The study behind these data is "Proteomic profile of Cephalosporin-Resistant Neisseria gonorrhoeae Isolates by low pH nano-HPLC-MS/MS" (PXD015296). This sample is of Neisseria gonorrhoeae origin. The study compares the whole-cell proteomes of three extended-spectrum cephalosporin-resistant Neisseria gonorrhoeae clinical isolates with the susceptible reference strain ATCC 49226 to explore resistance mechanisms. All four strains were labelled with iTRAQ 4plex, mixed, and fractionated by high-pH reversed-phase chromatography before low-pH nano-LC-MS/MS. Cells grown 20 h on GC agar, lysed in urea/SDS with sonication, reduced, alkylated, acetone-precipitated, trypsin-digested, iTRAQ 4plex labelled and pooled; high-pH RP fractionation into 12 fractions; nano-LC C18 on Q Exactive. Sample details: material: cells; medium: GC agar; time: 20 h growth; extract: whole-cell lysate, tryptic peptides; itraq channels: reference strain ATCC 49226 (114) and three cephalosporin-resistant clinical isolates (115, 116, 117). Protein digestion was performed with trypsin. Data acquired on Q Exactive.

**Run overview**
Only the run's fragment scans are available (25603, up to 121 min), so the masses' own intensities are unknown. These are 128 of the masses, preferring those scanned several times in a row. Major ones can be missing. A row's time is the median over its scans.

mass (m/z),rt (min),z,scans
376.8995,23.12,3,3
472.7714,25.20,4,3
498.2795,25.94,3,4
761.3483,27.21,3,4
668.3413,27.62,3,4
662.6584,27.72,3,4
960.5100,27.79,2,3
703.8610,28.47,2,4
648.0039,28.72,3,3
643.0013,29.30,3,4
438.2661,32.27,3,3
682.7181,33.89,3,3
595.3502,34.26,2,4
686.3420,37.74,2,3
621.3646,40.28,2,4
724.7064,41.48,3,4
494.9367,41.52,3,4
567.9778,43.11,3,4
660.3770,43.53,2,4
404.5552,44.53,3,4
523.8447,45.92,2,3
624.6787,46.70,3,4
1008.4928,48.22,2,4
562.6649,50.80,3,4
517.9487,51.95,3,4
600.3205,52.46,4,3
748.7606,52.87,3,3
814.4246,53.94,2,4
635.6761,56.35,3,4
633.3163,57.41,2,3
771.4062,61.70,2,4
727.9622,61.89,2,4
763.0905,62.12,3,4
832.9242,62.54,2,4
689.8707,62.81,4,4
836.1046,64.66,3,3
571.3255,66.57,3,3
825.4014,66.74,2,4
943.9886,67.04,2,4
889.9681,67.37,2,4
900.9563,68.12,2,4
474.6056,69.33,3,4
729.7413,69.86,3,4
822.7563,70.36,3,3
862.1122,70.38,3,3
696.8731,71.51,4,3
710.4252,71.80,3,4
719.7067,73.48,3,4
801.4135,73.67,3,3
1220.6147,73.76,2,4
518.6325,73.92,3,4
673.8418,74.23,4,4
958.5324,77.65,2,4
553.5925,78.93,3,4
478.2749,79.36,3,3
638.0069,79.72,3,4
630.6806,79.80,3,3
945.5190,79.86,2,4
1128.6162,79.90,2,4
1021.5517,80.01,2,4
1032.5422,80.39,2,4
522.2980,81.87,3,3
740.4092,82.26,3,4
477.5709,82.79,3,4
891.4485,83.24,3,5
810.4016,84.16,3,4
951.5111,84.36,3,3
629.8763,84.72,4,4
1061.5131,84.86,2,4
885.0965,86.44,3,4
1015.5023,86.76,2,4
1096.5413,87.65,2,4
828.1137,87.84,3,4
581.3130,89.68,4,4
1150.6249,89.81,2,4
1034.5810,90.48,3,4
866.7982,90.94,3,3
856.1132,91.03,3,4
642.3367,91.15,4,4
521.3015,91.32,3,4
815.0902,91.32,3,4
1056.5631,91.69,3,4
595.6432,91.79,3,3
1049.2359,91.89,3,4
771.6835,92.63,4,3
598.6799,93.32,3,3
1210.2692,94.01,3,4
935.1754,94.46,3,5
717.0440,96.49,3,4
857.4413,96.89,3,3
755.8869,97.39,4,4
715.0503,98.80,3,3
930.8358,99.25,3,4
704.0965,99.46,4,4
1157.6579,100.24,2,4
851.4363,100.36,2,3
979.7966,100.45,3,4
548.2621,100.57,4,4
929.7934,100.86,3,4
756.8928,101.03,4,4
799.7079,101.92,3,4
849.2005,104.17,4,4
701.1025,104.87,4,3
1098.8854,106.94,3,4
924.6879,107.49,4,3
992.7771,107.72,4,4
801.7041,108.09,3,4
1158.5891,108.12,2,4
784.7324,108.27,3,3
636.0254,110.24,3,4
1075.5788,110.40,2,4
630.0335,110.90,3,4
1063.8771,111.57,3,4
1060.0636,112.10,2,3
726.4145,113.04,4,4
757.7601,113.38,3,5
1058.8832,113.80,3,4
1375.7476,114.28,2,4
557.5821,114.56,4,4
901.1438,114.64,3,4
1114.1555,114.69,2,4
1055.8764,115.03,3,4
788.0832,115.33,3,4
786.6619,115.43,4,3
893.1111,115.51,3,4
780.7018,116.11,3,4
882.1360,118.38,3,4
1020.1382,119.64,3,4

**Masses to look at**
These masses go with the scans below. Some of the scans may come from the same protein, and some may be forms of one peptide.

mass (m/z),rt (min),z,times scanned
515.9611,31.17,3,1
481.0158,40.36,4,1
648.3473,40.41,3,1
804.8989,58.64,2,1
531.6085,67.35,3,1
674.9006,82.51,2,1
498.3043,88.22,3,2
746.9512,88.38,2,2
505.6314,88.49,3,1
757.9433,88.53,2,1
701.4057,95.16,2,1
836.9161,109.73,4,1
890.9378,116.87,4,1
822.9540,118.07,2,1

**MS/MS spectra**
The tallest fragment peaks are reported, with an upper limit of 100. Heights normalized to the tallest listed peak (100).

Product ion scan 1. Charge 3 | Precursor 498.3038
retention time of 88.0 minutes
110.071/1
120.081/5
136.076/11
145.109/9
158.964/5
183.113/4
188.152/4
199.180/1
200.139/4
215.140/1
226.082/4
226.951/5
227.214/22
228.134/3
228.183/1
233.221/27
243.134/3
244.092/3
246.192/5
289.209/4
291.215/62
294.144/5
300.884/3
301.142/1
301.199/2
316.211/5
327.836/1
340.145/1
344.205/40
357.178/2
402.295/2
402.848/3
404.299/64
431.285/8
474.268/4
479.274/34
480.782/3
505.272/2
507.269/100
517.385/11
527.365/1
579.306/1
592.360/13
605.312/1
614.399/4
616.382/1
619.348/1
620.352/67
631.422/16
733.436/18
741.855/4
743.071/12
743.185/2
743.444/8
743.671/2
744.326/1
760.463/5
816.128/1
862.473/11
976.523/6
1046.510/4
What each peak is: 291.215: y1+ | 404.299: y2+ | 517.385: y3+ | 631.422: y4+ | 760.463: y5+ | 344.205: b2+ | 507.269: b3+ | 620.352: b4+ | 733.436: b5+ | 862.473: b6+ | 976.523: b7+ | 614.399: y4-NH3+ | 743.444: y5-NH3+ | 188.152: a1+ | 479.274: a3+ | 592.360: a4+ | 200.139: int. NL-CO | 215.140: int. LE-CO | 226.082: int. EN-H2O | 228.134: int. NL | 243.134: int. LE | 244.092: int. EN | 357.178: int. LEN | 136.076: imm. Y | 145.109: whole tag
Match: (itraq4)-AQYLLENLLK(itraq4) (99%)

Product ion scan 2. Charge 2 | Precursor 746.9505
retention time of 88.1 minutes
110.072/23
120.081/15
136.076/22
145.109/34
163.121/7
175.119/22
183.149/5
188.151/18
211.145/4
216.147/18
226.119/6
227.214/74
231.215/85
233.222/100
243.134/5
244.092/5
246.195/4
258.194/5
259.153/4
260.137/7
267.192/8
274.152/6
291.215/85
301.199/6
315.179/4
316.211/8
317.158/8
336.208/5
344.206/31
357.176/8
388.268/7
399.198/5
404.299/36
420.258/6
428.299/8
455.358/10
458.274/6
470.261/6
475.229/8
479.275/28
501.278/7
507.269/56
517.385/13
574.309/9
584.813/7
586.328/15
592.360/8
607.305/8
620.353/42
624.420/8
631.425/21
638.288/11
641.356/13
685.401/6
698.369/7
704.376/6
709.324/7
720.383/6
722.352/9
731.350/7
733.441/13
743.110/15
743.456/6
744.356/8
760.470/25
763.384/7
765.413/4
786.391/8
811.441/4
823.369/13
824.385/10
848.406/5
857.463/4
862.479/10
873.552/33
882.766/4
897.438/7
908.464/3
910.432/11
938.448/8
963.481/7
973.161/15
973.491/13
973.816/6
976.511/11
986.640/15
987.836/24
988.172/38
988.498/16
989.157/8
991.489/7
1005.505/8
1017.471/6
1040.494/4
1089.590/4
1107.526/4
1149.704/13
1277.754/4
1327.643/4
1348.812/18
Same neutral mass as scan 1, at another charge and at about the same time. The peaks in common include scan 1's b5+, b6+, b7+, y1+, y2+, y3+, y4+ and y5+.
What each peak is: 291.215: y1+ | 404.299: y2+ | 517.385: y3+ | 631.425: y4+ | 760.470: y5+ | 873.552: y6+ | 986.640: y7+ | 1149.704: y8+ | 1277.754: y9+ | 216.147: b1+ | 344.206: b2+ | 507.269: b3+ | 620.353: b4+ | 733.441: b5+ | 862.479: b6+ | 976.511: b7+ | 188.151: a1+ | 316.211: a2+ | 479.275: a3+ | 592.360: a4+ | 357.176: int. LEN | 470.261: int. LLEN | 136.076: imm. Y | 145.109: whole tag
Match: (itraq4)-AQYLLENLLK(itraq4) (99%)

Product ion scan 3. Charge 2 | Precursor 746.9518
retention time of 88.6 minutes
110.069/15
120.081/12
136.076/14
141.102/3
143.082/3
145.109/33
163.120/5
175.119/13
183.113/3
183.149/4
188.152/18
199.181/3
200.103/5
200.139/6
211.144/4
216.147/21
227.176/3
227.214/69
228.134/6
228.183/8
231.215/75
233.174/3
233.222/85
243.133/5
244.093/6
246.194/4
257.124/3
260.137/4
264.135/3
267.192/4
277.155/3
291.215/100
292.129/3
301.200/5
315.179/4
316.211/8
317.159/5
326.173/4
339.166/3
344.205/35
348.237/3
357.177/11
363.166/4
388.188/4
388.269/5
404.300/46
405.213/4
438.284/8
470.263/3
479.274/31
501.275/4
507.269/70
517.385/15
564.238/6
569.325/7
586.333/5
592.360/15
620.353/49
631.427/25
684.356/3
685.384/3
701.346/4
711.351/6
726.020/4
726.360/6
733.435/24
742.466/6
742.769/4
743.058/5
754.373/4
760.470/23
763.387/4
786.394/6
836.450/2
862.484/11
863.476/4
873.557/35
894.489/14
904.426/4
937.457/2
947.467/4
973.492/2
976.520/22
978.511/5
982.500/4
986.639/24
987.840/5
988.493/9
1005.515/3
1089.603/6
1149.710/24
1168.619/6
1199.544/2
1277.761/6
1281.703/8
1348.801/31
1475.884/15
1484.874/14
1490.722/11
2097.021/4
Same neutral mass as scan 1, at another charge. Recurring here: that scan's b5+, b6+, b7+, y1+, y2+, y3+, y4+ and y5+.
What each peak is: 291.215: y1+ | 404.300: y2+ | 517.385: y3+ | 631.427: y4+ | 760.470: y5+ | 873.557: y6+ | 986.639: y7+ | 1149.710: y8+ | 1277.761: y9+ | 216.147: b1+ | 344.205: b2+ | 507.269: b3+ | 620.353: b4+ | 733.435: b5+ | 862.484: b6+ | 976.520: b7+ | 1089.603: b8+ | 742.466: y5-H2O+ | 188.152: a1+ | 316.211: a2+ | 479.274: a3+ | 592.360: a4+ | 199.181: int. LL-CO | 200.139: int. NL-CO | 227.176: int. LL | 228.134: int. NL | 243.133: int. LE | 244.093: int. EN | 264.135: int. QY-CO | 277.155: int. YL | 292.129: int. QY | 339.166: int. LEN-H2O | 357.177: int. LEN | 405.213: int. QYL | 470.263: int. LLEN | 136.076: imm. Y | 145.109: whole tag
Match: (itraq4)-AQYLLENLLK(itraq4) (99%)

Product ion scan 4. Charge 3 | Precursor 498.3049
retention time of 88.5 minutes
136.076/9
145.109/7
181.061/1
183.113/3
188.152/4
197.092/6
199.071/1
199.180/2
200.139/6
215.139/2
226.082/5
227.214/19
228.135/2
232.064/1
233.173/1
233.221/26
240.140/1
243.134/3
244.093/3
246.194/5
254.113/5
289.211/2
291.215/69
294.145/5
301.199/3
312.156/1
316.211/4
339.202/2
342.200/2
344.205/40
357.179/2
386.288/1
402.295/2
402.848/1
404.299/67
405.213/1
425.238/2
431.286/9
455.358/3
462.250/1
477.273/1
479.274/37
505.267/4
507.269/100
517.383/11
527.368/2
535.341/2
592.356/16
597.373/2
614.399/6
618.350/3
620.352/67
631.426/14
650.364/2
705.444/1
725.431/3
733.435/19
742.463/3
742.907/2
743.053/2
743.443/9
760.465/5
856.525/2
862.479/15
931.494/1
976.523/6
Same precursor as scan 1. Shared peaks include that scan's b5+, b6+, b7+, y1+, y2+, y3+, y4+ and y5+.
What each peak is: 291.215: y1+ | 404.299: y2+ | 517.383: y3+ | 631.426: y4+ | 760.465: y5+ | 344.205: b2+ | 507.269: b3+ | 620.352: b4+ | 733.435: b5+ | 862.479: b6+ | 976.523: b7+ | 386.288: y2-H2O+ | 614.399: y4-NH3+ | 742.463: y5-H2O+ | 743.443: y5-NH3+ | 856.525: y6-NH3+ | 188.152: a1+ | 479.274: a3+ | 592.356: a4+ | 705.444: a5+ | 200.139: int. NL-CO | 215.139: int. LE-CO | 226.082: int. EN-H2O | 228.135: int. NL | 243.134: int. LE | 244.093: int. EN | 357.179: int. LEN | 405.213: int. QYL | 136.076: imm. Y | 145.109: whole tag
Match: (itraq4)-AQYLLENLLK(itraq4) (99%)

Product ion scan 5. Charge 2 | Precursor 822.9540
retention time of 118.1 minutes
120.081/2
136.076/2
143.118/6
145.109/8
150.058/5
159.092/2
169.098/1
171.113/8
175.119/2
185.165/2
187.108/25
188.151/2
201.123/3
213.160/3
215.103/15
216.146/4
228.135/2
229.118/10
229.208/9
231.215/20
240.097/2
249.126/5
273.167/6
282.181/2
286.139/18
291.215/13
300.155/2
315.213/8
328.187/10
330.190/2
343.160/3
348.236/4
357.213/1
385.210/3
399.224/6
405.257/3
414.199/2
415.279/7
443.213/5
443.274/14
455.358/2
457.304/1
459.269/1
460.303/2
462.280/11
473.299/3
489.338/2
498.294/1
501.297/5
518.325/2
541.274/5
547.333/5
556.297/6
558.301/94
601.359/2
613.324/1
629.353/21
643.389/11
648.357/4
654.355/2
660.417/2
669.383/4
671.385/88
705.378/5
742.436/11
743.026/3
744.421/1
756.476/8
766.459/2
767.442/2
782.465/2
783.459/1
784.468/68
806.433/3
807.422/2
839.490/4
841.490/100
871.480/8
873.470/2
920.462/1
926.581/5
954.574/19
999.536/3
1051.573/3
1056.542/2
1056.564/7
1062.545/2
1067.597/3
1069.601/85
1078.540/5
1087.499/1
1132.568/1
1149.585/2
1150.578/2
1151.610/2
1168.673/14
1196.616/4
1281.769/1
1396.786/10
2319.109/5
What each peak is: 150.058: y1+ | 249.126: y2+ | 273.167: b1+ | 330.190: b2+ | 443.274: b3+ | 558.301: b4+ | 671.385: b5+ | 784.468: b6+ | 841.490: b7+ | 954.574: b8+ | 1069.601: b9+ | 1168.673: b10+ | 1396.786: b12+ | 541.274: b4-NH3+ | 654.355: b5-NH3+ | 766.459: b6-H2O+ | 767.442: b6-NH3+ | 415.279: a3+ | 643.389: a5+ | 756.476: a6+ | 926.581: a8+ | 143.118: int. GL-CO | 171.113: int. GL | 185.165: int. VL-CO | 187.108: int. DV-CO | 201.123: int. LD-CO | 213.160: int. VL | 215.103: int. DV | 229.118: int. LD | 286.139: int. GLD | 328.187: int. IDV | 385.210: int. GIDV | 399.224: int. GLDL | 443.213: int. DVLD | 145.109: whole tag
Match: (itraq4)-QGLDLLGIDVLDVM (99%)
Likely also present: (itraq4)-AVWQLEQGASVAGTNTGWGNK(itraq4)/3 at m/z 821.43, with 291.215: y1+ | 315.213: b2+ | 405.257: y2+ | 462.280: y3+ | 501.297: b3+ | 629.353: b4+ | 648.357: y4+ | 705.378: y5+ | 742.436: b5+ | 806.433: y6+ | 871.480: b6+ | 999.536: b7+ | 1056.564: b8+ | 1078.540: y9+ | 1149.585: y10+

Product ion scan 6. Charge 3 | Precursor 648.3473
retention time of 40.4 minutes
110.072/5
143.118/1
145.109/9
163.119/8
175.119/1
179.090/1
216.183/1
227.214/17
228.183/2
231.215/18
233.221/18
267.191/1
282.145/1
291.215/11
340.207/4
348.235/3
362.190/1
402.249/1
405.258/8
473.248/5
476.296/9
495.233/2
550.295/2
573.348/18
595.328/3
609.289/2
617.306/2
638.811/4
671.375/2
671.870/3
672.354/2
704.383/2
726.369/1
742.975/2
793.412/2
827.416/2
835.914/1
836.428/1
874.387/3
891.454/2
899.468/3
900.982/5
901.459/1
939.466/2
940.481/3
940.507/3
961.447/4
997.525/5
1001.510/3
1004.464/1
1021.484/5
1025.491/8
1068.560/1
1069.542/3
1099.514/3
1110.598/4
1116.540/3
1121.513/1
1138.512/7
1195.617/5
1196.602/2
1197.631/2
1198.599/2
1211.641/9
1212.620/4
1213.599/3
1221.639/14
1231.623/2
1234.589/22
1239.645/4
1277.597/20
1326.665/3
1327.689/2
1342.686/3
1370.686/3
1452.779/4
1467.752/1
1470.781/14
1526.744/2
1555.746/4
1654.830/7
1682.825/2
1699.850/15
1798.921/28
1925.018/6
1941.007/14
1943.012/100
What each peak is: -
Match: no confident match

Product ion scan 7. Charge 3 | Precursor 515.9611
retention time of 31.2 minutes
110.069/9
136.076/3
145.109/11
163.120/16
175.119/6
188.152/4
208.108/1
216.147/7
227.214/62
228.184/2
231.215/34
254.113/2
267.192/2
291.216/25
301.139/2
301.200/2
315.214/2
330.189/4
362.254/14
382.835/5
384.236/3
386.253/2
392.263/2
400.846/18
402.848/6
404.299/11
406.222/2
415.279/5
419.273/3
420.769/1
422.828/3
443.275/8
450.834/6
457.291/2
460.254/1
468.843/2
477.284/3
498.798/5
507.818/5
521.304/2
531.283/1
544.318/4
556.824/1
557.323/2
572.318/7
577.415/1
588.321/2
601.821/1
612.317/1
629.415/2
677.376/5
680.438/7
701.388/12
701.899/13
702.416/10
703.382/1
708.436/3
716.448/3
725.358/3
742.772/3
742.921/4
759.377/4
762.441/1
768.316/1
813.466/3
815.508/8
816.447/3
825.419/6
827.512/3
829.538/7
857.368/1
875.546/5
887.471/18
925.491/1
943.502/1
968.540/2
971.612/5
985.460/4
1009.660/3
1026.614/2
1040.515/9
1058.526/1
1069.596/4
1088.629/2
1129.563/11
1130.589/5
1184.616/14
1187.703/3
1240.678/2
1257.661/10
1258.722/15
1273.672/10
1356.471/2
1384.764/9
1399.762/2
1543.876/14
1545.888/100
What each peak is: 291.216: y1+ | 362.254: y2+ | 477.284: y3+ | 725.358: y5+ | 1058.526: y8+ | 1129.563: y9+ | 708.436: b4+ | 1069.596: b7+ | 1184.616: b8+ | 460.254: y3-NH3+ | 1040.515: y8-H2O+ | 680.438: a4+ | 136.076: imm. Y | 145.109: whole tag
Match: (itraq4)-K(itraq4)AGYLPEDAK(itraq4) + a sodium ion in place of a proton (+21.982 Da) (site open) (40%)

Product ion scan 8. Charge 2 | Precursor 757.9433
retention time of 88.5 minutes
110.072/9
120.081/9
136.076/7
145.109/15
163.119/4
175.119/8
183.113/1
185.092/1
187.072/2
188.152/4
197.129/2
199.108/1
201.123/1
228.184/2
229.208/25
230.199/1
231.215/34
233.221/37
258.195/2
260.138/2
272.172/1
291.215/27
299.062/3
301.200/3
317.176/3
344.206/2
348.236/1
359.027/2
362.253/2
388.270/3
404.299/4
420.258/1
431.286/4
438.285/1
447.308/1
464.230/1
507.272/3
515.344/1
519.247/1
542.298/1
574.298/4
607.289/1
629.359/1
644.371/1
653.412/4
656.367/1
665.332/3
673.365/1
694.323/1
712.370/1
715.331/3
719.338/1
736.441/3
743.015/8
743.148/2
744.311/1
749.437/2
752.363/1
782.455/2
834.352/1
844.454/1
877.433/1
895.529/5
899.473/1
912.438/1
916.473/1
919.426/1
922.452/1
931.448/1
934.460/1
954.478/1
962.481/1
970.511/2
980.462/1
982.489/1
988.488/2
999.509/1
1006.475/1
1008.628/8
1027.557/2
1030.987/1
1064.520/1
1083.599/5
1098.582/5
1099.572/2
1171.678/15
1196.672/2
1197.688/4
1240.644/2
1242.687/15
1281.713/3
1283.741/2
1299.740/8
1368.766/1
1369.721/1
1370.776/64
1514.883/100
Relative to scan 4, the neutral mass is about 21.98 Da heavier. Recurring here: scan 4's b2+, b3+, y1+ and y2+. Moved by the same mass: that scan's y5+ to 782.455.
What each peak is: 291.215: y1+ | 404.299: y2+ | 782.455: y5+ | 895.529: y6+ | 1008.628: y7+ | 1171.678: y8+ | 1299.740: y9+ | 344.206: b2+ | 507.272: b3+ | 1281.713: y9-H2O+ | 188.152: a1+ | 749.437: prec-NH3++ | 1514.883: prec+ | 136.076: imm. Y | 145.109: whole tag
Match: (itraq4)-AQYLLENLLK(itraq4) + a sodium ion in place of a proton (+21.982 Da) (site open) (90%)

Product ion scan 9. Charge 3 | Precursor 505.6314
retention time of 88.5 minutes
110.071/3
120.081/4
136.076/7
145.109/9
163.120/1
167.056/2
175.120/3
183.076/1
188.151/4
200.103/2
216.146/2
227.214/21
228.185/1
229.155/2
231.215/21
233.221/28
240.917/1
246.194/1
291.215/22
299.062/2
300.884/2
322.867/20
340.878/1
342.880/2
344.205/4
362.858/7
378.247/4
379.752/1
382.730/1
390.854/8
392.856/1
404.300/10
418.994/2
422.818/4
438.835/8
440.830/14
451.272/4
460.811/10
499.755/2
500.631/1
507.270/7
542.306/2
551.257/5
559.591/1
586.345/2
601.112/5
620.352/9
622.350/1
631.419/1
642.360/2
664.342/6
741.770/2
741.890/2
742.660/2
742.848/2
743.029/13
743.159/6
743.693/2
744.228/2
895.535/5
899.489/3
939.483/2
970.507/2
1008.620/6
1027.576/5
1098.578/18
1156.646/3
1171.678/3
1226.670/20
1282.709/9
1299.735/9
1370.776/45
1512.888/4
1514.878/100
Same neutral mass as scan 8, at another charge and at about the same time. Shared peaks include that scan's b2+, b3+, y1+, y2+, y6+, y7+, y8+ and y9+.
What each peak is: 291.215: y1+ | 404.300: y2+ | 895.535: y6+ | 1008.620: y7+ | 1171.678: y8+ | 586.345: y8++ | 1299.735: y9+ | 216.146: b1+ | 344.205: b2+ | 507.270: b3+ | 620.352: b4+ | 1282.709: y9-NH3+ | 188.151: a1+ | 1514.878: prec+ | 136.076: imm. Y | 145.109: whole tag
Match: (itraq4)-AQYLLENLLK(itraq4), carrying a sodium ion in place of a proton (+21.982 Da) at an undetermined site (90%)

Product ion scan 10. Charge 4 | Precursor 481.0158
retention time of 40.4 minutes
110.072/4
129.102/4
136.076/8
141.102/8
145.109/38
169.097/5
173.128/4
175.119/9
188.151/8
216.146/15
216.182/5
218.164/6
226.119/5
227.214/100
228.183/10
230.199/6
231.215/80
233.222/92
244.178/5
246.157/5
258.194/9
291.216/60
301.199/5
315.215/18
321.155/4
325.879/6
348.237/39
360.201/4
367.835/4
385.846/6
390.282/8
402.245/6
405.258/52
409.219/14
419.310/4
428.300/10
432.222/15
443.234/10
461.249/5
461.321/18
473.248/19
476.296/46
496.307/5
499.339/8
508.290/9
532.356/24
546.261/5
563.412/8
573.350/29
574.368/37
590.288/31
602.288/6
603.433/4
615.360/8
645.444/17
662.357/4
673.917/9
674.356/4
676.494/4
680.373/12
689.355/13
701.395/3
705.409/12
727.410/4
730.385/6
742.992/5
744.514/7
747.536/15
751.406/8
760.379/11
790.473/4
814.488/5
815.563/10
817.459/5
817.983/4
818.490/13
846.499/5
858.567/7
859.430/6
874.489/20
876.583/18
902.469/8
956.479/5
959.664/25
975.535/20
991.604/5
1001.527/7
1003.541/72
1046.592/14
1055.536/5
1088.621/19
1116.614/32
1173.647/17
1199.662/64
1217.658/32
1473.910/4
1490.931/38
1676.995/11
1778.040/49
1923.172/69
What each peak is: 291.216: y1+ | 348.237: y2+ | 405.258: y3+ | 476.296: y4+ | 573.350: y5+ | 244.178: b1+ | 473.248: b3+ | 602.288: b4+ | 874.489: b5+ | 1116.614: b7+ | 1217.658: b8+ | 1199.662: b8-H2O+ | 216.182: a1+ | 846.499: a5+ | 1088.621: a7+ | 226.119: int. PAG | 443.234: int. LTMP | 145.109: whole tag
Match: (itraq4)-VNDEK(itraq4)ELTMPAGGK(itraq4) (99%)
Likely also present: (itraq4)-TADNK(itraq4)LDEALK(itraq4)K(itraq4)/4 at m/z 481.29, with 432.222: b3+ | 546.261: b4+ | 563.412: y2+ | 676.494: y3+ | 747.536: y4+ | 991.604: y6+ | 1490.931: y9+ | 1676.995: y11+

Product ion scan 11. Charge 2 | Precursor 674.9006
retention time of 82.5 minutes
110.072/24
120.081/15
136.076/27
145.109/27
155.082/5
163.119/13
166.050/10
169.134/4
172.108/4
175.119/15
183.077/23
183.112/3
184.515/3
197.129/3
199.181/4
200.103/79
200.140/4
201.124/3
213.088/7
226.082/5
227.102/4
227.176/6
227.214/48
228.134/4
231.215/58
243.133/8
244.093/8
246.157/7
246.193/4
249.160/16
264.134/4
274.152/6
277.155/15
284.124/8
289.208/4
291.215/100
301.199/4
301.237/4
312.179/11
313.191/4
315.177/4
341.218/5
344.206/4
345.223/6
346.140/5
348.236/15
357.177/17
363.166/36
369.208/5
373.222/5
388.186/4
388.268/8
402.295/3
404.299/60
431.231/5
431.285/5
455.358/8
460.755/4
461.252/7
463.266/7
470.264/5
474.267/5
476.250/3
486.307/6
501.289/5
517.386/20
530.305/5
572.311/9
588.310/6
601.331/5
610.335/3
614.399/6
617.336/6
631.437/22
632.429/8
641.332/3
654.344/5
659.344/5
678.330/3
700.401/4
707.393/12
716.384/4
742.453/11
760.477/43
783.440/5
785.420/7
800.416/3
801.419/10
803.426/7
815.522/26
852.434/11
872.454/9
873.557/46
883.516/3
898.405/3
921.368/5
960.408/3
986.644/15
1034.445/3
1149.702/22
Relative to scan 2, the neutral mass is about 144.10 Da lighter. Shared peaks include that scan's y1+, y2+, y3+, y5+, y6+, y7+ and y8+. Shifted by that mass: that scan's b2+ to 200.103, b3+ to 363.166, b4+ to 476.250.
What each peak is: 291.215: y1+ | 404.299: y2+ | 517.386: y3+ | 760.477: y5+ | 873.557: y6+ | 986.644: y7+ | 1149.702: y8+ | 200.103: b2+ | 363.166: b3+ | 476.250: b4+ | 614.399: y4-NH3+ | 742.453: y5-H2O+ | 183.077: b2-NH3+ | 346.140: b3-NH3+ | 572.311: b5-NH3+ | 172.108: a2+ | 199.181: int. LL-CO | 200.140: int. NL-CO | 226.082: int. EN-H2O | 227.176: int. LL | 228.134: int. NL | 243.133: int. LE | 244.093: int. EN | 249.160: int. YL-CO | 277.155: int. YL | 341.218: int. NLL | 357.177: int. LEN | 470.264: int. LLEN | 136.076: imm. Y | 145.109: whole tag
Match: AQYLLENLLK(itraq4) (99%)

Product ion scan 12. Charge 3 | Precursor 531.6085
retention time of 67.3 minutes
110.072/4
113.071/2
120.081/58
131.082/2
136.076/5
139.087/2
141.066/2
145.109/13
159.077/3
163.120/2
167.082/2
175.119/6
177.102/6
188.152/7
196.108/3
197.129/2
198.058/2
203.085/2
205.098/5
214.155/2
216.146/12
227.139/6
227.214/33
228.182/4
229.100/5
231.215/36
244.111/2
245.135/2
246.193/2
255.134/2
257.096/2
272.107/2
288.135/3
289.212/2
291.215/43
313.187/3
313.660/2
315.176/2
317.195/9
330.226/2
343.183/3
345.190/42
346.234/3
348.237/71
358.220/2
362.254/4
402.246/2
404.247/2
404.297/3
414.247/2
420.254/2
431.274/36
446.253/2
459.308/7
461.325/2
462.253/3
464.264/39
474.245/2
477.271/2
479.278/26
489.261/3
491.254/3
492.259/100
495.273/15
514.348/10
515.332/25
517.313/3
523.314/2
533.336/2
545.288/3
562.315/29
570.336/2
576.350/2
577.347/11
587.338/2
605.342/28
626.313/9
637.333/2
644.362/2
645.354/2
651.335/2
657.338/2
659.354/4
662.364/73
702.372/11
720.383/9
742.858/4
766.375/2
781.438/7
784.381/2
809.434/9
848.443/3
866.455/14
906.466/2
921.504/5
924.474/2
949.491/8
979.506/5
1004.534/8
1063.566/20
What each peak is: 291.215: y1+ | 348.237: y2+ | 479.278: y3+ | 626.313: y4+ | 313.660: y4++ | 784.381: y6+ | 216.146: b1+ | 345.190: b2+ | 492.259: b3+ | 605.342: b4+ | 662.364: b5+ | 809.434: b6+ | 866.455: b7+ | 330.226: y2-H2O+ | 462.253: y3-NH3+ | 562.315: y4-CH4SO+ | 720.383: y6-CH4SO+ | 766.375: y6-H2O+ | 924.474: y8-CH4SO+ | 474.245: b3-H2O+ | 587.338: b4-H2O+ | 848.443: b7-H2O+ | 949.491: b8-H2O+ | 188.152: a1+ | 317.195: a2+ | 464.264: a3+ | 577.347: a4+ | 781.438: a6+ | 131.082: int. GT-CO | 141.066: int. GT-H2O | 159.077: int. GT | 177.102: int. GF-CO | 205.098: int. GF | 120.081: imm. F | 145.109: whole tag
Match: (itraq4)-AEFIGFGTM(ox)MGK(itraq4) (80%); alternatively (itraq4)-AEFIGFGTMM(ox)GK(itraq4) (15%)

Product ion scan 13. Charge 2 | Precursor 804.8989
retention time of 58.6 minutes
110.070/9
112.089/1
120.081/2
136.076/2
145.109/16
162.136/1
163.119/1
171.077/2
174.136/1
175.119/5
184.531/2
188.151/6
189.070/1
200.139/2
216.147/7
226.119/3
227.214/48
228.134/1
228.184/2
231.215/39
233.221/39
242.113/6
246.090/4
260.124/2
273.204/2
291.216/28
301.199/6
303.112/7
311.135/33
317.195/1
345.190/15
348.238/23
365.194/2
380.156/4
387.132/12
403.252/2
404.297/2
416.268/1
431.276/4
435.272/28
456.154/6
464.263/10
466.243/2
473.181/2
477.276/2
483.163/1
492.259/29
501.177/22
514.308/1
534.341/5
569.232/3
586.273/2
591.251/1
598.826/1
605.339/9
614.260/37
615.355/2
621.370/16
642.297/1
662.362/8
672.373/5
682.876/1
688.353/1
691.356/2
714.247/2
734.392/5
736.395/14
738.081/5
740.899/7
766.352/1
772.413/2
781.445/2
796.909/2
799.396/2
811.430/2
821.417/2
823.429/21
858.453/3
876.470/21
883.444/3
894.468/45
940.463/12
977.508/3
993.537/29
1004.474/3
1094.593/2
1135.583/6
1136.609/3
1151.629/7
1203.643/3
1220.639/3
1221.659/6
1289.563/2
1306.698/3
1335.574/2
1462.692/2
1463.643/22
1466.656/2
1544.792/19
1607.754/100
What each peak is: 291.216: y1+ | 348.238: y2+ | 642.297: y4+ | 1004.474: y8+ | 216.147: b1+ | 345.190: b2+ | 492.259: b3+ | 605.339: b4+ | 662.362: b5+ | 273.204: y1-H2O+ | 431.276: y3-CH4SO+ | 883.444: y7-CH4SO+ | 188.151: a1+ | 317.195: a2+ | 464.263: a3+ | 120.081: imm. F | 145.109: whole tag
Match: (itraq4)-AEFIGFGTM(ox)M(ox)GK(itraq4) (90%)

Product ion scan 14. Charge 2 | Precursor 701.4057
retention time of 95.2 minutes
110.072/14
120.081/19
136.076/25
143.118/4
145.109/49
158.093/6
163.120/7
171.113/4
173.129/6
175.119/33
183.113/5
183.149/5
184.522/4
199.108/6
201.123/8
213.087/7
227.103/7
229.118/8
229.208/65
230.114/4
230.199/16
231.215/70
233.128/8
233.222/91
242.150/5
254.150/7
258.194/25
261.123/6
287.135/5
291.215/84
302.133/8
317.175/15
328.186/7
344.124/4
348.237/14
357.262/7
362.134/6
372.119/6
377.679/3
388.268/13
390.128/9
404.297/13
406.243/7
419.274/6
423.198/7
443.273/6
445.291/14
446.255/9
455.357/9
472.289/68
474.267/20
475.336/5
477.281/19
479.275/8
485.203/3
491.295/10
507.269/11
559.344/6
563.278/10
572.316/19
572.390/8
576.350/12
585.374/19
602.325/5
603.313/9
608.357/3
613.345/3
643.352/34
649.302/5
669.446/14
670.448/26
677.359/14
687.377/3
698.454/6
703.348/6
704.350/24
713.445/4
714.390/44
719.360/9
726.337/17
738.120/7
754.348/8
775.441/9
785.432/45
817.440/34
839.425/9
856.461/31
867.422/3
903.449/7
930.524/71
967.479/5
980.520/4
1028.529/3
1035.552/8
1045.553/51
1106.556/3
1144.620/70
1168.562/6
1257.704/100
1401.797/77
What each peak is: 175.119: y1+ | 474.267: y4+ | 603.313: y5+ | 817.440: y7+ | 930.524: y8+ | 1045.553: y9+ | 1144.620: y10+ | 258.194: b1+ | 357.262: b2+ | 472.289: b3+ | 585.374: b4+ | 698.454: b5+ | 158.093: y1-NH3+ | 287.135: y2-NH3+ | 1028.529: y9-NH3+ | 230.199: a1+ | 302.133: int. TEA | 328.186: int. VDL | 145.109: whole tag
Match: (itraq4)-LVDLLTEAVER (99%)
Likely also present: (itraq4)-LNAEAAAALQTAGITVEPYAQVADK(itraq4)/4 at m/z 701.63, with 291.215: y1+ | 406.243: y2+ | 443.273: b3+ | 477.281: y3+ | 572.316: b4+ | 576.350: y4+ | 643.352: b5+ | 714.390: b6+ | 775.441: y6+ | 785.432: b7+ | 856.461: b8+ | 1035.552: y8+

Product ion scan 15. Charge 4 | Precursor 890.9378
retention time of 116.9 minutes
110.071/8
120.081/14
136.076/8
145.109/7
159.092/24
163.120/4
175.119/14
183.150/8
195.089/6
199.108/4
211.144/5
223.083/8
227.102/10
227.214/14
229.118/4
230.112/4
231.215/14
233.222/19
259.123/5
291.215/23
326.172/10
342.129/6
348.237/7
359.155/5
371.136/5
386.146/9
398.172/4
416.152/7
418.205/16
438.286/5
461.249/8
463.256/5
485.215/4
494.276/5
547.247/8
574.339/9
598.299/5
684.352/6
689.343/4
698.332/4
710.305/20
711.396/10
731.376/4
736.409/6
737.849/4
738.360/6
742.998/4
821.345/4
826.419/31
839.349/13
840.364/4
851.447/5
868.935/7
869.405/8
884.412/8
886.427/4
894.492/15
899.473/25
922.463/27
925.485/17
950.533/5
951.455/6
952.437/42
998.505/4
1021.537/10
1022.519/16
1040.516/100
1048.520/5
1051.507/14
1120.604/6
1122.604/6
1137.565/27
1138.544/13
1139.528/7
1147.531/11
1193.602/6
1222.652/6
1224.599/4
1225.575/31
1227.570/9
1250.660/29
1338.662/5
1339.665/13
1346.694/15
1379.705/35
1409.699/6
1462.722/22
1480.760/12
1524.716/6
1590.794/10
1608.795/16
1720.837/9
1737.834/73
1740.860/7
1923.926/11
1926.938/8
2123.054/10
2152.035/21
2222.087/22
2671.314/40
What each peak is: 175.119: y1+ | 418.205: y4+ | 547.247: y5+ | 710.305: y6+ | 839.349: y7+ | 952.437: y8+ | 1051.507: y9+ | 1138.544: y10+ | 1225.575: y11+ | 1338.662: y12+ | 1409.699: y13+ | 1524.716: y14+ | 461.249: b3+ | 574.339: b4+ | 711.396: b5+ | 826.419: b6+ | 925.485: b7+ | 1040.516: b8+ | 1137.565: b9+ | 1250.660: b10+ | 1379.705: b11+ | 1480.760: b12+ | 1608.795: b13+ | 1737.834: b14+ | 1923.926: b15+ | 2152.035: b17+ | 821.345: y7-H2O+ | 1147.531: y20-NH3++ | 1022.519: b8-H2O+ | 1462.722: b12-H2O+ | 1590.794: b13-H2O+ | 1720.837: b14-NH3+ | 1222.652: a10+ | 886.427: prec-H2O++++ | 183.150: int. PI-CO | 211.144: int. PI | 229.118: int. LD | 230.112: int. TQ | 326.172: int. DPI | 359.155: int. ETQ | 698.332: int. PIETQE | 110.071: imm. H | 136.076: imm. Y | 159.092: imm. W | 145.109: whole tag
Match: (itraq4)-STQLHDVDPIETQEWLDALSSVLEYEGGER (99%)

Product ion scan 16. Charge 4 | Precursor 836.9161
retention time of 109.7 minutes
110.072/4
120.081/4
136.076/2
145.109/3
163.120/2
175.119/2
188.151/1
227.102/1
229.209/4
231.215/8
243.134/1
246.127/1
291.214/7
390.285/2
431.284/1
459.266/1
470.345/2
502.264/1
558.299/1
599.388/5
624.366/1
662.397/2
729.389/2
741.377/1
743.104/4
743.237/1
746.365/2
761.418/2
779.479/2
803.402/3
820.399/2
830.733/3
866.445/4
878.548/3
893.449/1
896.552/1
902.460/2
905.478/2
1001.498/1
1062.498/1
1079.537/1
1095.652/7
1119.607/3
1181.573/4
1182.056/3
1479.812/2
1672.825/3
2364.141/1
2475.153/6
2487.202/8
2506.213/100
What each peak is: 291.214: y1+ | 624.366: y3+ | 761.418: y4+ | 1079.537: y7+ | 502.264: b3+ | 729.389: b6+ | 866.445: b7+ | 1119.607: b10-H2O+ | 741.377: b13-H2O++ | 110.072: imm. H | 120.081: imm. F | 136.076: imm. Y | 145.109: whole tag
Match: (itraq4)-DLELGGHIASFQSAATMYEVGFNHFWK(itraq4) at M+1 (85%)

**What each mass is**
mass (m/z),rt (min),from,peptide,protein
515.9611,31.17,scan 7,(itraq4)-K(itraq4)AGYLPEDAK(itraq4) with a sodium ion in place of a proton (+21.982 Da) (unlocalised) (only a guess),"argS, if the peptide is right"
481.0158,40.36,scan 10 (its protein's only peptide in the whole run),(itraq4)-VNDEK(itraq4)ELTMPAGGK(itraq4),nqrF (rests on one peptide)
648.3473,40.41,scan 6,unknown,-
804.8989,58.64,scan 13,(itraq4)-AEFIGFGTM(ox)M(ox)GK(itraq4),argS
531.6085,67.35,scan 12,(itraq4)-AEFIGFGTM(ox)MGK(itraq4) (site uncertain),argS
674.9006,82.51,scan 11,AQYLLENLLK(itraq4),aceE
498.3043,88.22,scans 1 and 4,(itraq4)-AQYLLENLLK(itraq4),aceE
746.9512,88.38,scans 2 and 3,(itraq4)-AQYLLENLLK(itraq4),aceE
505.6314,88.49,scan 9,"(itraq4)-AQYLLENLLK(itraq4), carrying a sodium ion in place of a proton (+21.982 Da) at an undetermined site",aceE
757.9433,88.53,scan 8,"(itraq4)-AQYLLENLLK(itraq4) and a sodium ion in place of a proton (+21.982 Da), position not fixed by the fragments",aceE
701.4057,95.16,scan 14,(itraq4)-LVDLLTEAVER,argS
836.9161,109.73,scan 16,(itraq4)-DLELGGHIASFQSAATMYEVGFNHFWK(itraq4) at M+1,aceE
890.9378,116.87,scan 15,(itraq4)-STQLHDVDPIETQEWLDALSSVLEYEGGER,aceE
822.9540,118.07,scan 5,(itraq4)-QGLDLLGIDVLDVM,argS

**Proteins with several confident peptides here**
- Scans 1, 2, 3, 4, 8, 9, 11, 15 and 16: 3 peptides of Pyruvate dehydrogenase E1 component (aceE, A0A1D3IEW3). These scans cover residues 2-41 and 99-125 of its 887 residues.
- Scans 5, 12, 13 and 14: 3 peptides of Arginine--tRNA ligase (argS, Q5F835). These scans cover residues 363-374, 389-399 and 559-572 of its 572 residues. Scan 7 may belong here too.